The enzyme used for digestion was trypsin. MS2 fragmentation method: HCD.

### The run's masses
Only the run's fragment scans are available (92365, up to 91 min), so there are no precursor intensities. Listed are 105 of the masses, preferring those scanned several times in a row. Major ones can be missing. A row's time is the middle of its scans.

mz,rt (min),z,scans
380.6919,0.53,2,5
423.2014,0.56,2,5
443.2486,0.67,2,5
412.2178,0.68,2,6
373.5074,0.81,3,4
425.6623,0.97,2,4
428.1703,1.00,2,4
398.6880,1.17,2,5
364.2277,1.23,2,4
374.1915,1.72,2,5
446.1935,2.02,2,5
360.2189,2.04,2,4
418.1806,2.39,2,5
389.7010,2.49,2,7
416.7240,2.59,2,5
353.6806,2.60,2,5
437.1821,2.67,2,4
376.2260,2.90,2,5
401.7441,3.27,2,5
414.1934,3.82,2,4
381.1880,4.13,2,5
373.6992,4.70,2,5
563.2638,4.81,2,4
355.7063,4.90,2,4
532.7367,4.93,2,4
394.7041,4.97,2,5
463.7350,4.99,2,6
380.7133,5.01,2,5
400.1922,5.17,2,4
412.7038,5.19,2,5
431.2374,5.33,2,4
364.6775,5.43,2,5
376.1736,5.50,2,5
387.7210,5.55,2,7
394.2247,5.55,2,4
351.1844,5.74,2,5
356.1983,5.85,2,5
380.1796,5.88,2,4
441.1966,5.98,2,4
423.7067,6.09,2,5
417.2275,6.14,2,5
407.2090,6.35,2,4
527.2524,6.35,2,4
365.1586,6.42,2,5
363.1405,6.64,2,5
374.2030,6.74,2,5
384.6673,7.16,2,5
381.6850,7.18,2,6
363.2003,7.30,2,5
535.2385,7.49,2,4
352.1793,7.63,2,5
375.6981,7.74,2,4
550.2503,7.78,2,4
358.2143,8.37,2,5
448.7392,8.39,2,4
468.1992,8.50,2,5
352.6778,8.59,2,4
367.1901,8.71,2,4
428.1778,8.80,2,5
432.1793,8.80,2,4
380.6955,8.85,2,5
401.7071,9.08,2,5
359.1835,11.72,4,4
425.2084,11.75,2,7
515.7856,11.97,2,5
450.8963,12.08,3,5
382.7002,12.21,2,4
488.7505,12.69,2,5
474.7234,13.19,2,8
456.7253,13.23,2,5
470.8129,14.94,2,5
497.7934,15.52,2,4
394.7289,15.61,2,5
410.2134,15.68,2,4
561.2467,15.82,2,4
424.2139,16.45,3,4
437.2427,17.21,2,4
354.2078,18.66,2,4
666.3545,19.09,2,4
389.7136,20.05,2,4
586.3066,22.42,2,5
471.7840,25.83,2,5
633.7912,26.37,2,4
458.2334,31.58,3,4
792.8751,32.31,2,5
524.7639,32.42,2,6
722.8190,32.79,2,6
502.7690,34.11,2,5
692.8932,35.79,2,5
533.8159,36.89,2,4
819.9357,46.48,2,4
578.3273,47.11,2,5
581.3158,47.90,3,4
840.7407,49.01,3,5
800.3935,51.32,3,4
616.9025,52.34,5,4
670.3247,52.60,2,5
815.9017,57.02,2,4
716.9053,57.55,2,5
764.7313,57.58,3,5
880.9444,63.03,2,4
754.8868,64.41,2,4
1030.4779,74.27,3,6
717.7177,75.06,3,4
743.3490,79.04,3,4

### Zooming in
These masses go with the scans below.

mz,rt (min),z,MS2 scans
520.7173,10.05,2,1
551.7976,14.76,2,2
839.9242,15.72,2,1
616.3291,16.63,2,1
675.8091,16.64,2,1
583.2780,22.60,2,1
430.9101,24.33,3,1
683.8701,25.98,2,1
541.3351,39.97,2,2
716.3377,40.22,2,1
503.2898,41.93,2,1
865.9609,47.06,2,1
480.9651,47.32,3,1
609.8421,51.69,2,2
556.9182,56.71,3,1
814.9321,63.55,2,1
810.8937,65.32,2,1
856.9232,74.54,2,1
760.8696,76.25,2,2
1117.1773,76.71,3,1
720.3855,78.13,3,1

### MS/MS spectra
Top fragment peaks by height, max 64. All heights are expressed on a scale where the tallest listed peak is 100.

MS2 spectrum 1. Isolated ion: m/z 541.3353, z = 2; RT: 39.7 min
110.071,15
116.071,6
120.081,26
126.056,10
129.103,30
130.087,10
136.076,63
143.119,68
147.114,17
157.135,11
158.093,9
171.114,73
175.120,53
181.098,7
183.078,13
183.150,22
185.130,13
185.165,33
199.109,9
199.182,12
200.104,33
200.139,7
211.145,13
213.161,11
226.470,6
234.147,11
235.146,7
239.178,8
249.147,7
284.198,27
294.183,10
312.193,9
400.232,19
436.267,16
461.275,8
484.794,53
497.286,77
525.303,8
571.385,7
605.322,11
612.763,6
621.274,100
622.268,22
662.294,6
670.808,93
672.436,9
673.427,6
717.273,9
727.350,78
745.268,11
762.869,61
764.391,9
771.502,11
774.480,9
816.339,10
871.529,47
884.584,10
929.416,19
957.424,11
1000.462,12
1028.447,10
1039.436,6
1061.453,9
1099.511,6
Ranked matches:
- IPPTLVNLSK - probable, 90%
Ion assignments: y9 2+ 484.794 | y8 871.529 | y1-H2O 129.103 | a2 183.150 | y1 147.114 | y8 2+ 436.267 | b2 211.145 | y2 234.147 | y1-NH3 130.087 | y7 774.480 | y4 461.275 | y6 673.427

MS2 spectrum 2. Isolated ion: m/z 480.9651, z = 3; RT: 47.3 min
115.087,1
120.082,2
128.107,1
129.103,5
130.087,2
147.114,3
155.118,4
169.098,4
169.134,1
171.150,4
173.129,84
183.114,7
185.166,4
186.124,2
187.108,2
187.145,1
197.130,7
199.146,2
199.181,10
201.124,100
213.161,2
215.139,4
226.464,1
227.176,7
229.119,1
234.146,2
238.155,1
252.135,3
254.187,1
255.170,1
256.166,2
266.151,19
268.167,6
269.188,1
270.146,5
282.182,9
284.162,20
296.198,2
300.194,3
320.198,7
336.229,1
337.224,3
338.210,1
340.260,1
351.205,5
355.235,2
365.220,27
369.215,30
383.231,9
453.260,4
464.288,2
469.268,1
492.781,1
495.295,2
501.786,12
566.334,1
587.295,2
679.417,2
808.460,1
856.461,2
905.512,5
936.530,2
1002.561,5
Ranked matches:
- LLIVPPELAYGKK - probable, 90%
Ion assignments: y9 2+ 501.786 | a2 199.181 | b2 227.176 | y8 905.512 | y1-H2O 129.103 | y9 1002.561 | y8 2+ 453.260 | y1 147.114 | y6 679.417 | y1-NH3 130.087 | y4 495.295 | y9-H2O 2+ 492.781 | y7 808.460 | y5 566.334 | b3 340.260

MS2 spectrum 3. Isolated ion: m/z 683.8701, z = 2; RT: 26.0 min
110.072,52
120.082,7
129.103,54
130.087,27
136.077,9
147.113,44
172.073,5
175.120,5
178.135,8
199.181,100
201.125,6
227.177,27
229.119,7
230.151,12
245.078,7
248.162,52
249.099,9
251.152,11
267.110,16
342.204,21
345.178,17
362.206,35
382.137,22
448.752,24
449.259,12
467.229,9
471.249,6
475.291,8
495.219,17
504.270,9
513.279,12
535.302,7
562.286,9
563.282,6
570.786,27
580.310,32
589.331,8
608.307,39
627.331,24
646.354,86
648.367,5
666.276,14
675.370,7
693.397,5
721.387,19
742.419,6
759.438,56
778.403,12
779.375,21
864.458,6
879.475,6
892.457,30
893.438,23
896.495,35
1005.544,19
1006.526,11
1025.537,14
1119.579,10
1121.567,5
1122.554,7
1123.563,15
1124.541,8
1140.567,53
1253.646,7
Ranked matches:
- IIDEHLGNINTK - confident, 99%
Ion assignments: a2 199.181 | y6 646.354 | y7 759.438 | y1-H2O 129.103 | y10 1140.567 | y2 248.162 | imm(H) 110.072 | y1 147.113 | b5 608.307 | y3 362.206 | y8 896.495 | a5 580.310 | b8 892.457 | y10 2+ 570.786 | y1-NH3 130.087 | b2 227.177 | y8 2+ 448.752 | y11 2+ 627.331 | internal DEH 382.137 | b3 342.204 | b6 721.387 | b9 1005.544 | internal IDEH 495.219 | y3-NH3 345.178 | internal EH 267.110 | y9 1025.537 | b7 778.403 | y2-H2O 230.151 | y9 2+ 513.279 | internal HL 251.152 | b10 1119.579 | y9-H2O 2+ 504.270 | internal EH-H2O 249.099 | y4 475.291 | y5 589.331 | y10-H2O 1122.554 | y11 1253.646 | prec-NH3 2+ 675.370 | internal ID 229.119 | internal DE 245.078 | b4 471.249 | y7-NH3 742.419 | a8 864.458 | y8-NH3 879.475 | internal ID-CO 201.125 | internal GN 172.073 | a6 693.397

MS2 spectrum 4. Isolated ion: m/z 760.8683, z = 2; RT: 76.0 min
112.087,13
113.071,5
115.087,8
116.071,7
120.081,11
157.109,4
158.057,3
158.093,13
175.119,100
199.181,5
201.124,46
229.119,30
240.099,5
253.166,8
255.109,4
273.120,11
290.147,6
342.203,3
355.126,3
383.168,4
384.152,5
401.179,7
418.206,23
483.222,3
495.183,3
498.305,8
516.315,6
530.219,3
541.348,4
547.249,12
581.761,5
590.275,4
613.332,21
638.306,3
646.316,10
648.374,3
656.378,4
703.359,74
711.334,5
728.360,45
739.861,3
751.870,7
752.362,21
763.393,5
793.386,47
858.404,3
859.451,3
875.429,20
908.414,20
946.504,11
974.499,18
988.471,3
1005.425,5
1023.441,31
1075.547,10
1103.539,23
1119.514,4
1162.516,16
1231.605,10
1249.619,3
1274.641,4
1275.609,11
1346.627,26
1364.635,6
Ranked matches:
- DLLRDDFVEQDR - confident, 99%
Ion assignments: y1 175.119 | y11 2+ 703.359 | y6 793.386 | a2 201.124 | b6 728.360 | y8 1023.441 | b2 229.119 | b11 1346.627 | b9 1103.539 | y3 418.206 | b5 613.332 | prec-NH3 2+ 752.362 | y7 908.414 | b7 875.429 | b8 974.499 | y9-NH3 1162.516 | y1-NH3 158.093 | imm(R-NH3) 112.087 | y4 547.249 | y10-NH3 1275.609 | imm(F) 120.081 | a8 946.504 | y2-NH3 273.120 | b10 1231.605 | a9 1075.547 | y5 646.316 | b4 498.305 | y3-NH3 401.179 | prec-H2O 2+ 751.870 | y2 290.147 | b6-NH3 711.334 | y8-H2O 1005.425 | y9-NH3 2+ 581.761 | y1-H2O 157.109 | y9 2+ 590.275 | b3 342.203 | b7-NH3 858.404 | y4-NH3 530.219 | y10-NH3 2+ 638.306

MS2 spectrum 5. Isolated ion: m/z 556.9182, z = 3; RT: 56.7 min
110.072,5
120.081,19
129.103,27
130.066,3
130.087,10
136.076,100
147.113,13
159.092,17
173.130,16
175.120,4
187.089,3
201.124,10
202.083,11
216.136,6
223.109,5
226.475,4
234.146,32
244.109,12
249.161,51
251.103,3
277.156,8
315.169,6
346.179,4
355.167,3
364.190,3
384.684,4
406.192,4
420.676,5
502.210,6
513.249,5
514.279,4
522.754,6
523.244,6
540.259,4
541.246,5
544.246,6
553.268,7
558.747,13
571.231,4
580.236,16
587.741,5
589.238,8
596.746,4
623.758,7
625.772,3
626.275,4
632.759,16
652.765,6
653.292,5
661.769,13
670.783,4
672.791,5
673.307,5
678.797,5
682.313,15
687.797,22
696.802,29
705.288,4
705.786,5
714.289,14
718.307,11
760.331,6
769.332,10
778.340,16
Ranked matches:
- LYSIASSALGDFGDSK, carrying a calcium ion in place of two protons (+37.947 Da) at an undetermined site - likely, 75%
- LYSIASSAIGDFGDSK with a calcium ion in place of two protons (+37.947 Da) (unlocalised) - unlikely, 15%
The I/L forms fit the peaks equally well.
Ion assignments for the first candidate: imm(Y) 136.076 | a2 249.161 | y2 234.146 | y14 2+ 696.802 | y1-H2O 129.103 | y14-H2O 2+ 687.797 | imm(F) 120.081 | internal SI-CO 173.130 | y15 2+ 778.340 | y1 147.113 | y1-NH3 130.087 | internal SI 201.124 | y15-H2O 2+ 769.332 | b2 277.156 | y5 553.268 | y2-H2O 216.136 | y13 2+ 653.292 | internal YS-CO 223.109 | y12-H2O 2+ 587.741 | b3-H2O 346.179 | y4 406.192 | y12 2+ 596.746 | internal YS 251.103 | b3 364.190

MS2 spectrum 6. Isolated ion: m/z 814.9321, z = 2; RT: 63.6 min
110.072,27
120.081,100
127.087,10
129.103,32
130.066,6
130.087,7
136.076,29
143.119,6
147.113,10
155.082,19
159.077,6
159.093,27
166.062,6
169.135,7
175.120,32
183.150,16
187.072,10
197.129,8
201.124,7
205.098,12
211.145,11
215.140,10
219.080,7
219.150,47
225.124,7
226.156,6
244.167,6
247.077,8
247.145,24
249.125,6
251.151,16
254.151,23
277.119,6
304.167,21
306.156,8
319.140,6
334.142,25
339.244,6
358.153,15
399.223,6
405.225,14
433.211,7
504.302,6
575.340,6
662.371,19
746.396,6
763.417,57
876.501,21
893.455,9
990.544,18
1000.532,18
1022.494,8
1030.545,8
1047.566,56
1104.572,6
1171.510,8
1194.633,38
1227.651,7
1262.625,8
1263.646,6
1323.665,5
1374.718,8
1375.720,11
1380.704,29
Ranked matches:
- GPVIFDPLGTAADVEK - probable, 90%
Ion assignments: imm(F) 120.081 | y1-H2O 129.103 | b3 254.151 | b2 155.082 | y10 1000.532 | y13 1375.720 | y1 147.113 | a2 127.087 | y12 1262.625 | y1-NH3 130.087 | a3 226.156
Probably mixed in: VFGEFGNITSAVVMR/2 at m/z 813.92, with y1 175.120 | b2 247.145 | b3 304.167 | b4 433.211 | y4 504.302 | y6 662.371 | y7 763.417 | y8 876.501 | y9 990.544 | y10 1047.566 | y11 1194.633 | y13 1380.704

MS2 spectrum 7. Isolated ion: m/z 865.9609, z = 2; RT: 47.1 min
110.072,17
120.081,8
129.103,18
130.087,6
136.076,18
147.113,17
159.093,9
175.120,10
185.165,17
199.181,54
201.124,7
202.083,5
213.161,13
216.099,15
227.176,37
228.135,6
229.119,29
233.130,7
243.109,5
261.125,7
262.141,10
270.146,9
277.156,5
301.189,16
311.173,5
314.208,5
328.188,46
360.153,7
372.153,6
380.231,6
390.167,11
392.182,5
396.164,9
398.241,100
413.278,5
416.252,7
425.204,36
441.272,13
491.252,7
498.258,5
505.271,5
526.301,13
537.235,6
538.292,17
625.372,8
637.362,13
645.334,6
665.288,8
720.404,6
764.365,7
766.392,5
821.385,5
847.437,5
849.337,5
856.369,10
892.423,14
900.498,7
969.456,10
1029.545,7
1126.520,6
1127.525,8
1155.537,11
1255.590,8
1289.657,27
Ranked matches:
- IISQPYEFQVGAPPGK - confident, 99%
Ion assignments: y4 398.241 | a2 199.181 | b2 227.176 | y12 1289.657 | imm(Y) 136.076 | y1-H2O 129.103 | y1 147.113 | y3 301.189 | y6 526.301 | internal PYE 390.167 | y7 625.372 | imm(F) 120.081 | y9 900.498 | y10 1029.545 | internal PYEFQV 764.365 | internal VGA 228.135 | y12 2+ 645.334 | y4-H2O 380.231 | y1-NH3 130.087 | internal PYEF 537.235 | b3 314.208
Probably mixed in: VLNSYWINEDSTYK/2 at m/z 866.42, with b2 213.161 | y4 498.258 | y7 856.369 | y8 969.456 | y9 1155.537

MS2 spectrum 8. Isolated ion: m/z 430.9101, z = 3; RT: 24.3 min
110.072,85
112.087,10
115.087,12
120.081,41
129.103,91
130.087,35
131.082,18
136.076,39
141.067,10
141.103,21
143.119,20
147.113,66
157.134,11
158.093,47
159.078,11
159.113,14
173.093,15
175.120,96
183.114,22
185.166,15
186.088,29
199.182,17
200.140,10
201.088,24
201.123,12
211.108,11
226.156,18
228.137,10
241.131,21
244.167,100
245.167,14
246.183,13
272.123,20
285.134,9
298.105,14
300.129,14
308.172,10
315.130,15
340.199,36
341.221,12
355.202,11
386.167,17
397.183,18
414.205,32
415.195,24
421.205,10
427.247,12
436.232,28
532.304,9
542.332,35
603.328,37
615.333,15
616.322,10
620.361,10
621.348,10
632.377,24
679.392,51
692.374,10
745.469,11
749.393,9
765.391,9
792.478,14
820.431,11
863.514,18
Ranked matches:
- INAEAIHGLQPK - confident, 99%
Ion assignments: y2 244.167 | y1-H2O 129.103 | imm(H) 110.072 | y1 147.113 | y6 679.392 | y6 2+ 340.199 | y5 542.332 | y1-NH3 130.087 | internal HGLQ 436.232 | y2-H2O 226.156 | y8 863.514 | internal NAEA 386.167 | internal NAE 315.130 | y7 792.478 | y3-NH3 355.202 | b2-NH3 211.108 | b2 228.137 | internal IHG 308.172 | a2 200.140 | y10 2+ 532.304 | b7 749.393

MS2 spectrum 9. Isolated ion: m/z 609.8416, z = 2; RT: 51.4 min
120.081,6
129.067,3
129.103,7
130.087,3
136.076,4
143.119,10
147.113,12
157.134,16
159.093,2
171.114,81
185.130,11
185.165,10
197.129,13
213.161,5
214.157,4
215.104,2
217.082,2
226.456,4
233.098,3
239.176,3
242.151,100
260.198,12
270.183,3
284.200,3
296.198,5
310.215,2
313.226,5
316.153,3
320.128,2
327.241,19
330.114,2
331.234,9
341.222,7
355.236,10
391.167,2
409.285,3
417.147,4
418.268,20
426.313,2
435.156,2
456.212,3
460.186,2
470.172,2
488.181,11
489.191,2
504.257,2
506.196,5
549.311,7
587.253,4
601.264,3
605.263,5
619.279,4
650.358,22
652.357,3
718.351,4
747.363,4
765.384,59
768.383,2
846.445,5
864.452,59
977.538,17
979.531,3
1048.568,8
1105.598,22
Ranked matches:
- LGALVDTMSALK - confident, 99%
Ion assignments: b3 242.151 | b2 171.114 | y8 864.452 | y7 765.384 | y11 1105.598 | y6 650.358 | y4 418.268 | a4 327.241 | y9 977.538 | internal AL-CO 157.134 | y1 147.113 | y2 260.198 | internal AL 185.130 | internal LV-CO 185.165 | b4 355.236 | a2 143.119 | y3 331.234 | y10 1048.568 | internal GALV 341.222 | y1-H2O 129.103 | y5 549.311 | internal LV 213.161 | y3-H2O 313.226 | y8-H2O 846.445 | a3 214.157 | y1-NH3 130.087 | internal GA 129.067 | internal TM 233.098 | internal VDT 316.153 | internal ALV 284.200 | internal VD 215.104 | internal TMSA 391.167 | internal TMS 320.128 | internal DTMS 435.156 | internal DT 217.082

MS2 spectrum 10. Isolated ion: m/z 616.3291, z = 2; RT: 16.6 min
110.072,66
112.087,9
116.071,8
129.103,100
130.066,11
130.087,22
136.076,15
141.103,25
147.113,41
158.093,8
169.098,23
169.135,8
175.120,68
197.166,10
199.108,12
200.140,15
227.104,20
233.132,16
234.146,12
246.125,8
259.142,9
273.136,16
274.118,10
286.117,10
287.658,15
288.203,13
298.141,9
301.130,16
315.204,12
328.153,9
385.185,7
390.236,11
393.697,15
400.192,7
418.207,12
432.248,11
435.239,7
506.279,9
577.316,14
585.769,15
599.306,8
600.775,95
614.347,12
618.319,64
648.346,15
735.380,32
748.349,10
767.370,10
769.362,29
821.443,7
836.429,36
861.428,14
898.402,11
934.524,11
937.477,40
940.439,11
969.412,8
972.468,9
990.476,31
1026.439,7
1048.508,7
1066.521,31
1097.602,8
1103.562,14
Ranked matches:
- KIELNEDGSVK - probable, 90%
Ion assignments: y1-H2O 129.103 | y1 147.113 | y9 990.476 | y1-NH3 130.087 | y8 861.428 | y10 1103.562 | y3-H2O 315.204 | y4 390.236 | y7 748.349 | y9-H2O 972.468

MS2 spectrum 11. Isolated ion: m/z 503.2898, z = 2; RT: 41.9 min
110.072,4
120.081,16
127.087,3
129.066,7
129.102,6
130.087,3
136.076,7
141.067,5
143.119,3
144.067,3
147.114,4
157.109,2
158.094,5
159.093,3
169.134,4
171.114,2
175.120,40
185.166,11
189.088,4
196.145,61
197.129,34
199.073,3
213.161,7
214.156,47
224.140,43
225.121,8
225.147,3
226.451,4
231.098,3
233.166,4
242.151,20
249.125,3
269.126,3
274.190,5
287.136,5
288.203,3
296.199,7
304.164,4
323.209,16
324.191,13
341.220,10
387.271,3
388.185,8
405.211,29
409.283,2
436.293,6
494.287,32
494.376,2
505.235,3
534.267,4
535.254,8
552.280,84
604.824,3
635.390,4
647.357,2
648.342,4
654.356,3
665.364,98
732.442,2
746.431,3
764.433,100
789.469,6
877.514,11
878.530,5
Ranked matches:
- QLVLFTER - confident, 99%
Ion assignments: y6 764.433 | y5 665.364 | y4 552.280 | a2 214.156 | b2-H2O 224.140 | y1 175.120 | prec-H2O 2+ 494.287 | y3 405.211 | b2 242.151 | b3-H2O 323.209 | imm(F) 120.081 | b3-NH3 324.191 | y7 877.514 | internal LV-CO 185.166 | b3 341.220 | y4-NH3 535.254 | y3-NH3 388.185 | internal LV 213.161 | b4-H2O 436.293 | y2-NH3 287.136 | y1-NH3 158.094 | y2 304.164 | y5-NH3 648.342 | y4-H2O 534.267 | internal FT 249.125 | internal TE 231.098 | y5-H2O 647.357 | y1-H2O 157.109
Probably mixed in: DTGPTFVIR/2 at m/z 503.27, with y2 288.203 | y3 387.271 | y5 635.390 | y6 732.442 | y7 789.469

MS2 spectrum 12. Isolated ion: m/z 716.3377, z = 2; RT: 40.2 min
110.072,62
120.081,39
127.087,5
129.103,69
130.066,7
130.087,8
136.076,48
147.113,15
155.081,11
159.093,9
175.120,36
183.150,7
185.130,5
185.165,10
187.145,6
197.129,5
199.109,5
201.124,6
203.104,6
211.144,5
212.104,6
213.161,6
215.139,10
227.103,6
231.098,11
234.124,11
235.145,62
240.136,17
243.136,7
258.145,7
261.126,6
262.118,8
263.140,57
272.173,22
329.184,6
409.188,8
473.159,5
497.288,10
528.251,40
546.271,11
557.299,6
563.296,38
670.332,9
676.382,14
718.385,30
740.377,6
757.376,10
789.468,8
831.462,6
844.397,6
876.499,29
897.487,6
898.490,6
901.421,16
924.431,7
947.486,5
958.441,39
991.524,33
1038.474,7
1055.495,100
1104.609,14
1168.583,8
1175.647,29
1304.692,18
Ranked matches: no confident match
Some peaks fit a peptide that may have been co-isolated: YVIPGGSSGFYQR/2 at m/z 715.86, with y1 175.120 | b2 263.140 | y5 670.332 | y7 844.397 | y8 901.421 | y9 958.441 | y10 1055.495 | y11 1168.583

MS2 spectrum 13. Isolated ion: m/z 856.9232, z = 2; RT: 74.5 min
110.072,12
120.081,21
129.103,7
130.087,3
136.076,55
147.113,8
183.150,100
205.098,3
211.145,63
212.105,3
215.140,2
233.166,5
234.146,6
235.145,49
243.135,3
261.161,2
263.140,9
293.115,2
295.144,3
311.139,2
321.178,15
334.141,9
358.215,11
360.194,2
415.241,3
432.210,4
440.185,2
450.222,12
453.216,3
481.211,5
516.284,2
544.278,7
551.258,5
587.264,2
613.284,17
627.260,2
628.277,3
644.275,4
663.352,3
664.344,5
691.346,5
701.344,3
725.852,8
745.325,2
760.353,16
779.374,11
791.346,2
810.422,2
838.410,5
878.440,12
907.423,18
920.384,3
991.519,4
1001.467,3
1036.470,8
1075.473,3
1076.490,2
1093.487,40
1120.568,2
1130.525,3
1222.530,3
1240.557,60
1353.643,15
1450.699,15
Ranked matches:
- YVPLFGEFFYESSK - probable, 90%
Ion assignments: internal PL-CO 183.150 | internal PL 211.145 | y10 1240.557 | imm(Y) 136.076 | a2 235.145 | y9 1093.487 | imm(F) 120.081 | y7 907.423 | y5 613.284 | y6 760.353 | y11 1353.643 | y3 321.178 | y12 1450.699 | y4 450.222 | internal PLF 358.215 | b2 263.140 | internal FGE 334.141 | y12 2+ 725.852 | y8 1036.470 | y1 147.113 | y1-H2O 129.103 | internal PLFGE 544.278 | y2 234.146 | internal FGEF 481.211 | internal PLFGEF 691.346 | internal LF-CO 233.166 | y4-H2O 432.210 | internal FG 205.098 | y9-H2O 1075.473 | y1-NH3 130.087 | internal FF 295.144 | internal LF 261.161 | internal YE 293.115 | b3 360.194 | internal FYE 440.185 | internal FY 311.139

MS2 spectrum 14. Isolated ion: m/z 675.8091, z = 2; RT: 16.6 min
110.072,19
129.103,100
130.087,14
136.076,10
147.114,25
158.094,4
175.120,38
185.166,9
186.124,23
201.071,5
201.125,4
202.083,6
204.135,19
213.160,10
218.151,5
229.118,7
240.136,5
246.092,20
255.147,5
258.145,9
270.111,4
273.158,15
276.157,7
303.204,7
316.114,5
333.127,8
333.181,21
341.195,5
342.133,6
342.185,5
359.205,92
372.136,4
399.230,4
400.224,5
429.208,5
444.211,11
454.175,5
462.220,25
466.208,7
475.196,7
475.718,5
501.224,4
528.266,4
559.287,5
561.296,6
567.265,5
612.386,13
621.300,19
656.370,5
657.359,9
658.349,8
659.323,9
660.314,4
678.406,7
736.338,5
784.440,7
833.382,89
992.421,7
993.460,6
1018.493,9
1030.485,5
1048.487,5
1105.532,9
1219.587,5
Ranked matches:
- MNSGKPDFDPSR - confident, 99%
Ion assignments: y3 359.205 | y7 833.382 | y1 175.120 | b2 246.092 | y5 621.300 | internal SGK 273.158 | y10 1105.532 | y9 1018.493 | b3 333.127 | b9 992.421 | y6 736.338 | internal SGK-H2O 255.147 | y11 1219.587 | y3-H2O 341.195 | y1-NH3 158.094 | b4-H2O 372.136

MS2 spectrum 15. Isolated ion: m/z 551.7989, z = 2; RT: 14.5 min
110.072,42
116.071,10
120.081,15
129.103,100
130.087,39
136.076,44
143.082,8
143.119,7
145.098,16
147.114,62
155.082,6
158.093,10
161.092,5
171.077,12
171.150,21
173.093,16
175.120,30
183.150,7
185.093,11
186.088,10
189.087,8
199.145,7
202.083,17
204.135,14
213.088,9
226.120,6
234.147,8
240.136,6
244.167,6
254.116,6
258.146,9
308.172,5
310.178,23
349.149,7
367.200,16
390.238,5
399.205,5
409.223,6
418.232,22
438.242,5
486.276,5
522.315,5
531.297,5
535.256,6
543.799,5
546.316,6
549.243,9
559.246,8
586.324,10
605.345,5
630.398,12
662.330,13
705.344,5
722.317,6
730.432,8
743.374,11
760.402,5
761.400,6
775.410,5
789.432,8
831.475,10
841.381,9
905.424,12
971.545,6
Ranked matches:
- STT(-18.01)TGHLIYK - possible, 50%
- ST(-18.01)TTGHLIYK - unlikely, 20%
- S(-18.01)TTTGHLIYK - unlikely, 15%
Positional isomers that this scan does not fully resolve.
Ion assignments for the first candidate: y1-H2O 129.103 | y1 147.114 | imm(Y) 136.076 | imm(H) 110.072 | y1-NH3 130.087 | y2 310.178 | b7-H2O 662.330 | b2-H2O 171.077 | y7 831.475 | b6-H2O 549.243 | b2 189.087 | y6 730.432 | b3-H2O 254.116 | internal TGHL 409.223 | a2 161.092 | b8-H2O 775.410 | internal GHL 308.172 | internal LIY 390.238

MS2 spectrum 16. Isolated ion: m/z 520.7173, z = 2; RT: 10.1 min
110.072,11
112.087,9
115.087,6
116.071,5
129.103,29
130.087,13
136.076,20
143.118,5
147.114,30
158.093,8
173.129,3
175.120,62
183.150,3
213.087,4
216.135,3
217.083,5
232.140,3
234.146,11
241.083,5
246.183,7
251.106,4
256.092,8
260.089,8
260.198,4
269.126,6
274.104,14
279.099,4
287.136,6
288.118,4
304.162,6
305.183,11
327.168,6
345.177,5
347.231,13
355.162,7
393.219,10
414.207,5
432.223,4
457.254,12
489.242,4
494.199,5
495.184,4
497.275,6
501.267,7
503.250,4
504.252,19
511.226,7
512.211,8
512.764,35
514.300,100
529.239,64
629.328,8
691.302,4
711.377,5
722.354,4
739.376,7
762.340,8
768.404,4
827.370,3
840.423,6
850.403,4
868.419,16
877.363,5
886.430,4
Ranked matches:
- YDASDEANR - confident, 99%
Ion assignments: y1 175.120 | imm(Y) 136.076 | imm(R-NH3) 112.087 | prec-NH3 2+ 512.211 | y1-NH3 158.093 | y7 762.340 | y8 877.363 | b2 279.099 | a2 251.106 | y4 489.242 | y6 691.302

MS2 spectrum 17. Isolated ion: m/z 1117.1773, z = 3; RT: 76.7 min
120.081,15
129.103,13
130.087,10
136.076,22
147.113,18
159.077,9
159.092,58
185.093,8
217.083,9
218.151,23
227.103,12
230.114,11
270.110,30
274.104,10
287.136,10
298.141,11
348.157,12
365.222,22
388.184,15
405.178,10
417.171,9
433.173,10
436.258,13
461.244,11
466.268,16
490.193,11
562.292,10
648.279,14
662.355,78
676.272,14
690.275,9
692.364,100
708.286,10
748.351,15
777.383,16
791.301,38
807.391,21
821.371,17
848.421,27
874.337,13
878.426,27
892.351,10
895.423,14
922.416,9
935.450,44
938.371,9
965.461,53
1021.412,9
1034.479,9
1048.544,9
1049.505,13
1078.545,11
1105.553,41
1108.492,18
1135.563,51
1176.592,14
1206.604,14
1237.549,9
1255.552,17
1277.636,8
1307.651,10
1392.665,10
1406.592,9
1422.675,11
Ranked matches:
- SAQTPSYLTGEFPGDYGWDTAGLSADPEAFAK - confident, 99%
Ion assignments: y6 662.355 | imm(W) 159.092 | y9 935.450 | y11 1105.553 | b3-NH3 270.110 | b8 848.421 | y2 218.151 | imm(Y) 136.076 | y3 365.222 | y1 147.113 | y7 777.383 | b4 388.184 | imm(F) 120.081 | internal PGDYGW 676.272 | y12 1176.592 | y4 436.258 | y1-H2O 129.103 | internal PE 227.103 | internal PSY 348.157 | internal QT 230.114 | internal PEA 298.141 | internal PSYL 461.244 | internal PGDYG 490.193 | internal PGDY 433.173 | internal SAD 274.104 | y14 1392.665 | y1-NH3 130.087 | internal PSYLT 562.292 | b3 287.136 | internal DT 217.083 | y10 1048.544 | b2 159.077 | y20 2+ 1034.479 | internal PS 185.093 | y13 1277.636

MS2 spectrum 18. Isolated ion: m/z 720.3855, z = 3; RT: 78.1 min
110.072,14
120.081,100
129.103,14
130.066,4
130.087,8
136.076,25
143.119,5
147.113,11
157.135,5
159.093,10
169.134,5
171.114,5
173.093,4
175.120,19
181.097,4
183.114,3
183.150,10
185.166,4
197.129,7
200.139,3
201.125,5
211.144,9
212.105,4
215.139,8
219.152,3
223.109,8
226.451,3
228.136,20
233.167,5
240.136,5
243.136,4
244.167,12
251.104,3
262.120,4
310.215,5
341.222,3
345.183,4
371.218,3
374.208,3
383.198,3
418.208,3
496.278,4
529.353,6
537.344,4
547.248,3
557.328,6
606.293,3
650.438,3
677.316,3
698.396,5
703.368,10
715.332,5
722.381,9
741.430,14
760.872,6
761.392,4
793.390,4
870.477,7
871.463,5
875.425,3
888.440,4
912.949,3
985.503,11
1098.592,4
Ranked matches:
- SYPIYIGPGLLDEPDLLQR - probable, 90%
Ion assignments: imm(Y) 136.076 | y1 175.120 | y6 741.430 | y8 985.503 | y13-NH3 2+ 703.368 | a2 223.109 | y7 870.477 | y4 529.353 | internal PGLLD 496.278 | internal GPG 212.105 | y9 1098.592 | y6 2+ 371.218 | b5-H2O 606.293 | b2 251.104 | internal YPI 374.208

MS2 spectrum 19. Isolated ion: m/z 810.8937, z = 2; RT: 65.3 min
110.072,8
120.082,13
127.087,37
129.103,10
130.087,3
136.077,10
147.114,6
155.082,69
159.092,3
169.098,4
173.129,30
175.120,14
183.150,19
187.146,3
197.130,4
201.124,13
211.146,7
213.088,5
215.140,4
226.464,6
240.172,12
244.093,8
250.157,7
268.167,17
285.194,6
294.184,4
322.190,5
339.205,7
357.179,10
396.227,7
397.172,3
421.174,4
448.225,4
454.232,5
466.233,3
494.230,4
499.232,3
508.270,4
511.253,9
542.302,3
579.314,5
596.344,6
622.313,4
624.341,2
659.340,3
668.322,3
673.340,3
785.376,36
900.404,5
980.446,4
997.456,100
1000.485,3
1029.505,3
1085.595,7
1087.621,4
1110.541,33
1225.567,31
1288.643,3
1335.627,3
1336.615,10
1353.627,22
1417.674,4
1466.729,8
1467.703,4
Ranked matches:
- GPIQDLPDYNWFR - confident, 99%
Ion assignments: y7 997.456 | b2 155.082 | a2 127.087 | y5 785.376 | y8 1110.541 | y9 1225.567 | y10 1353.627 | internal PI-CO 183.150 | b3 268.167 | y1 175.120 | imm(F) 120.082 | a3 240.172 | internal IQD 357.179 | imm(Y) 136.077 | b5 511.253 | internal QD 244.093 | b3-H2O 250.157 | internal PI 211.146 | b4 396.227 | internal PIQ 339.205 | a6 596.344 | y6 900.404 | internal PD 213.088 | y2 322.190 | internal PIQD 454.232 | y4 622.313 | b5-NH3 494.230 | y3 508.270 | imm(W) 159.092 | y7 2+ 499.232 | y10-H2O 1335.627 | b6 624.341

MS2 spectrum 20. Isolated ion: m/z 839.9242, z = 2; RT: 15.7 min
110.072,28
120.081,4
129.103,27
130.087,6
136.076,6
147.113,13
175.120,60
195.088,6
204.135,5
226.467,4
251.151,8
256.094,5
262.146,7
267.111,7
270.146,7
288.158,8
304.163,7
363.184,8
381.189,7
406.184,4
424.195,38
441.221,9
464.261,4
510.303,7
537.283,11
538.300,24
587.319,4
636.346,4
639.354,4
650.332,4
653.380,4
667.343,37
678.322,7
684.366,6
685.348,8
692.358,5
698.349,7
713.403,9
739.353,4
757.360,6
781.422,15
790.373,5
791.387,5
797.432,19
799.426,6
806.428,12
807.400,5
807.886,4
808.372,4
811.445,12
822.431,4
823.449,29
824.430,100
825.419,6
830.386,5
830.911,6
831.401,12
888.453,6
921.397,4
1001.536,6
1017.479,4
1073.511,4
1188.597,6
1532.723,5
Ranked matches:
- YRETQPLGTAAQTDK - probable, 90%
Ion assignments: y1-H2O 129.103 | y1 147.113 | prec-NH3 2+ 831.401 | y3 363.184 | b5 678.322 | b7 888.453 | prec-H2O 2+ 830.911 | y1-NH3 130.087 | b11 1188.597 | y10 1001.536 | b6-H2O 757.360 | imm(Y) 136.076 | y8 791.387 | b14 1532.723 | b12-NH3 2+ 650.332

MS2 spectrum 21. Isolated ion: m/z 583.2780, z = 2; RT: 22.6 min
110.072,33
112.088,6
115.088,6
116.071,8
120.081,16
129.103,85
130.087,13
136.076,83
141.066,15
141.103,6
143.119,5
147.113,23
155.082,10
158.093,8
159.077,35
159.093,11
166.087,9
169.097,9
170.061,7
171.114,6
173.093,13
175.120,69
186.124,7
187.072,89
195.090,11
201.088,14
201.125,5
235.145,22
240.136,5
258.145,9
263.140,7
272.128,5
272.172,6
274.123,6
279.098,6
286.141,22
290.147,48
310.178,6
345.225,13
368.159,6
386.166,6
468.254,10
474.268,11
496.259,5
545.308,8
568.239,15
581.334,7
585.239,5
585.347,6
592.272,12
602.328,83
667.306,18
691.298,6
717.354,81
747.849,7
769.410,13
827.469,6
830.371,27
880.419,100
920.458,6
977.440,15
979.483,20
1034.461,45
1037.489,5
Ranked matches:
- GEVYDGAEAVR - confident, 99%
Ion assignments: y8 880.419 | b2 187.072 | y6 602.328 | imm(Y) 136.076 | y7 717.354 | y1 175.120 | a2 159.077 | b3 286.141 | internal VY-CO 235.145 | y9 979.483 | internal AE 201.088 | y3 345.225 | internal AE-CO 173.093 | y4 474.268 | a3 258.145 | y1-NH3 158.093 | y5 545.308 | internal VY 263.140 | internal YD 279.098 | internal AV 171.114 | imm(R-NH3) 112.088 | internal AV-CO 143.119
Probably mixed in: KGFYVYDDR/2 at m/z 581.78, with b2 186.124 | y2 290.147 | b4 496.259 | y4 568.239 | y5 667.306 | y6 830.371 | y7 977.440 | y8 1034.461

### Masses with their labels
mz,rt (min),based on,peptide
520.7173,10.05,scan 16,YDASDEANR
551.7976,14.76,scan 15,STT(-18.01)TGHLIYK (site uncertain)
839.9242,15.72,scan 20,YRETQPLGTAAQTDK
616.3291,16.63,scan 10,KIELNEDGSVK
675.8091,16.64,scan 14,MNSGKPDFDPSR
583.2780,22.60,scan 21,GEVYDGAEAVR
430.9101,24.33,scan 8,INAEAIHGLQPK
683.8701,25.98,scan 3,IIDEHLGNINTK
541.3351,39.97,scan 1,IPPTLVNLSK
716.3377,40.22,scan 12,unknown
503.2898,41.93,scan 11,QLVLFTER
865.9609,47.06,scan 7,IISQPYEFQVGAPPGK
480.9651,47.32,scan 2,LLIVPPELAYGKK
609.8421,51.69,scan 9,LGALVDTMSALK
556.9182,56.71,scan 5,"LYSIASSALGDFGDSK and a calcium ion in place of two protons (+37.947 Da), position not fixed by the fragments (I or L uncertain)"
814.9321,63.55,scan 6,GPVIFDPLGTAADVEK
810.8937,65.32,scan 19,GPIQDLPDYNWFR
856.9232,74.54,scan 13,YVPLFGEFFYESSK
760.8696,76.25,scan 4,DLLRDDFVEQDR
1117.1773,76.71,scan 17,SAQTPSYLTGEFPGDYGWDTAGLSADPEAFAK
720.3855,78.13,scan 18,SYPIYIGPGLLDEPDLLQR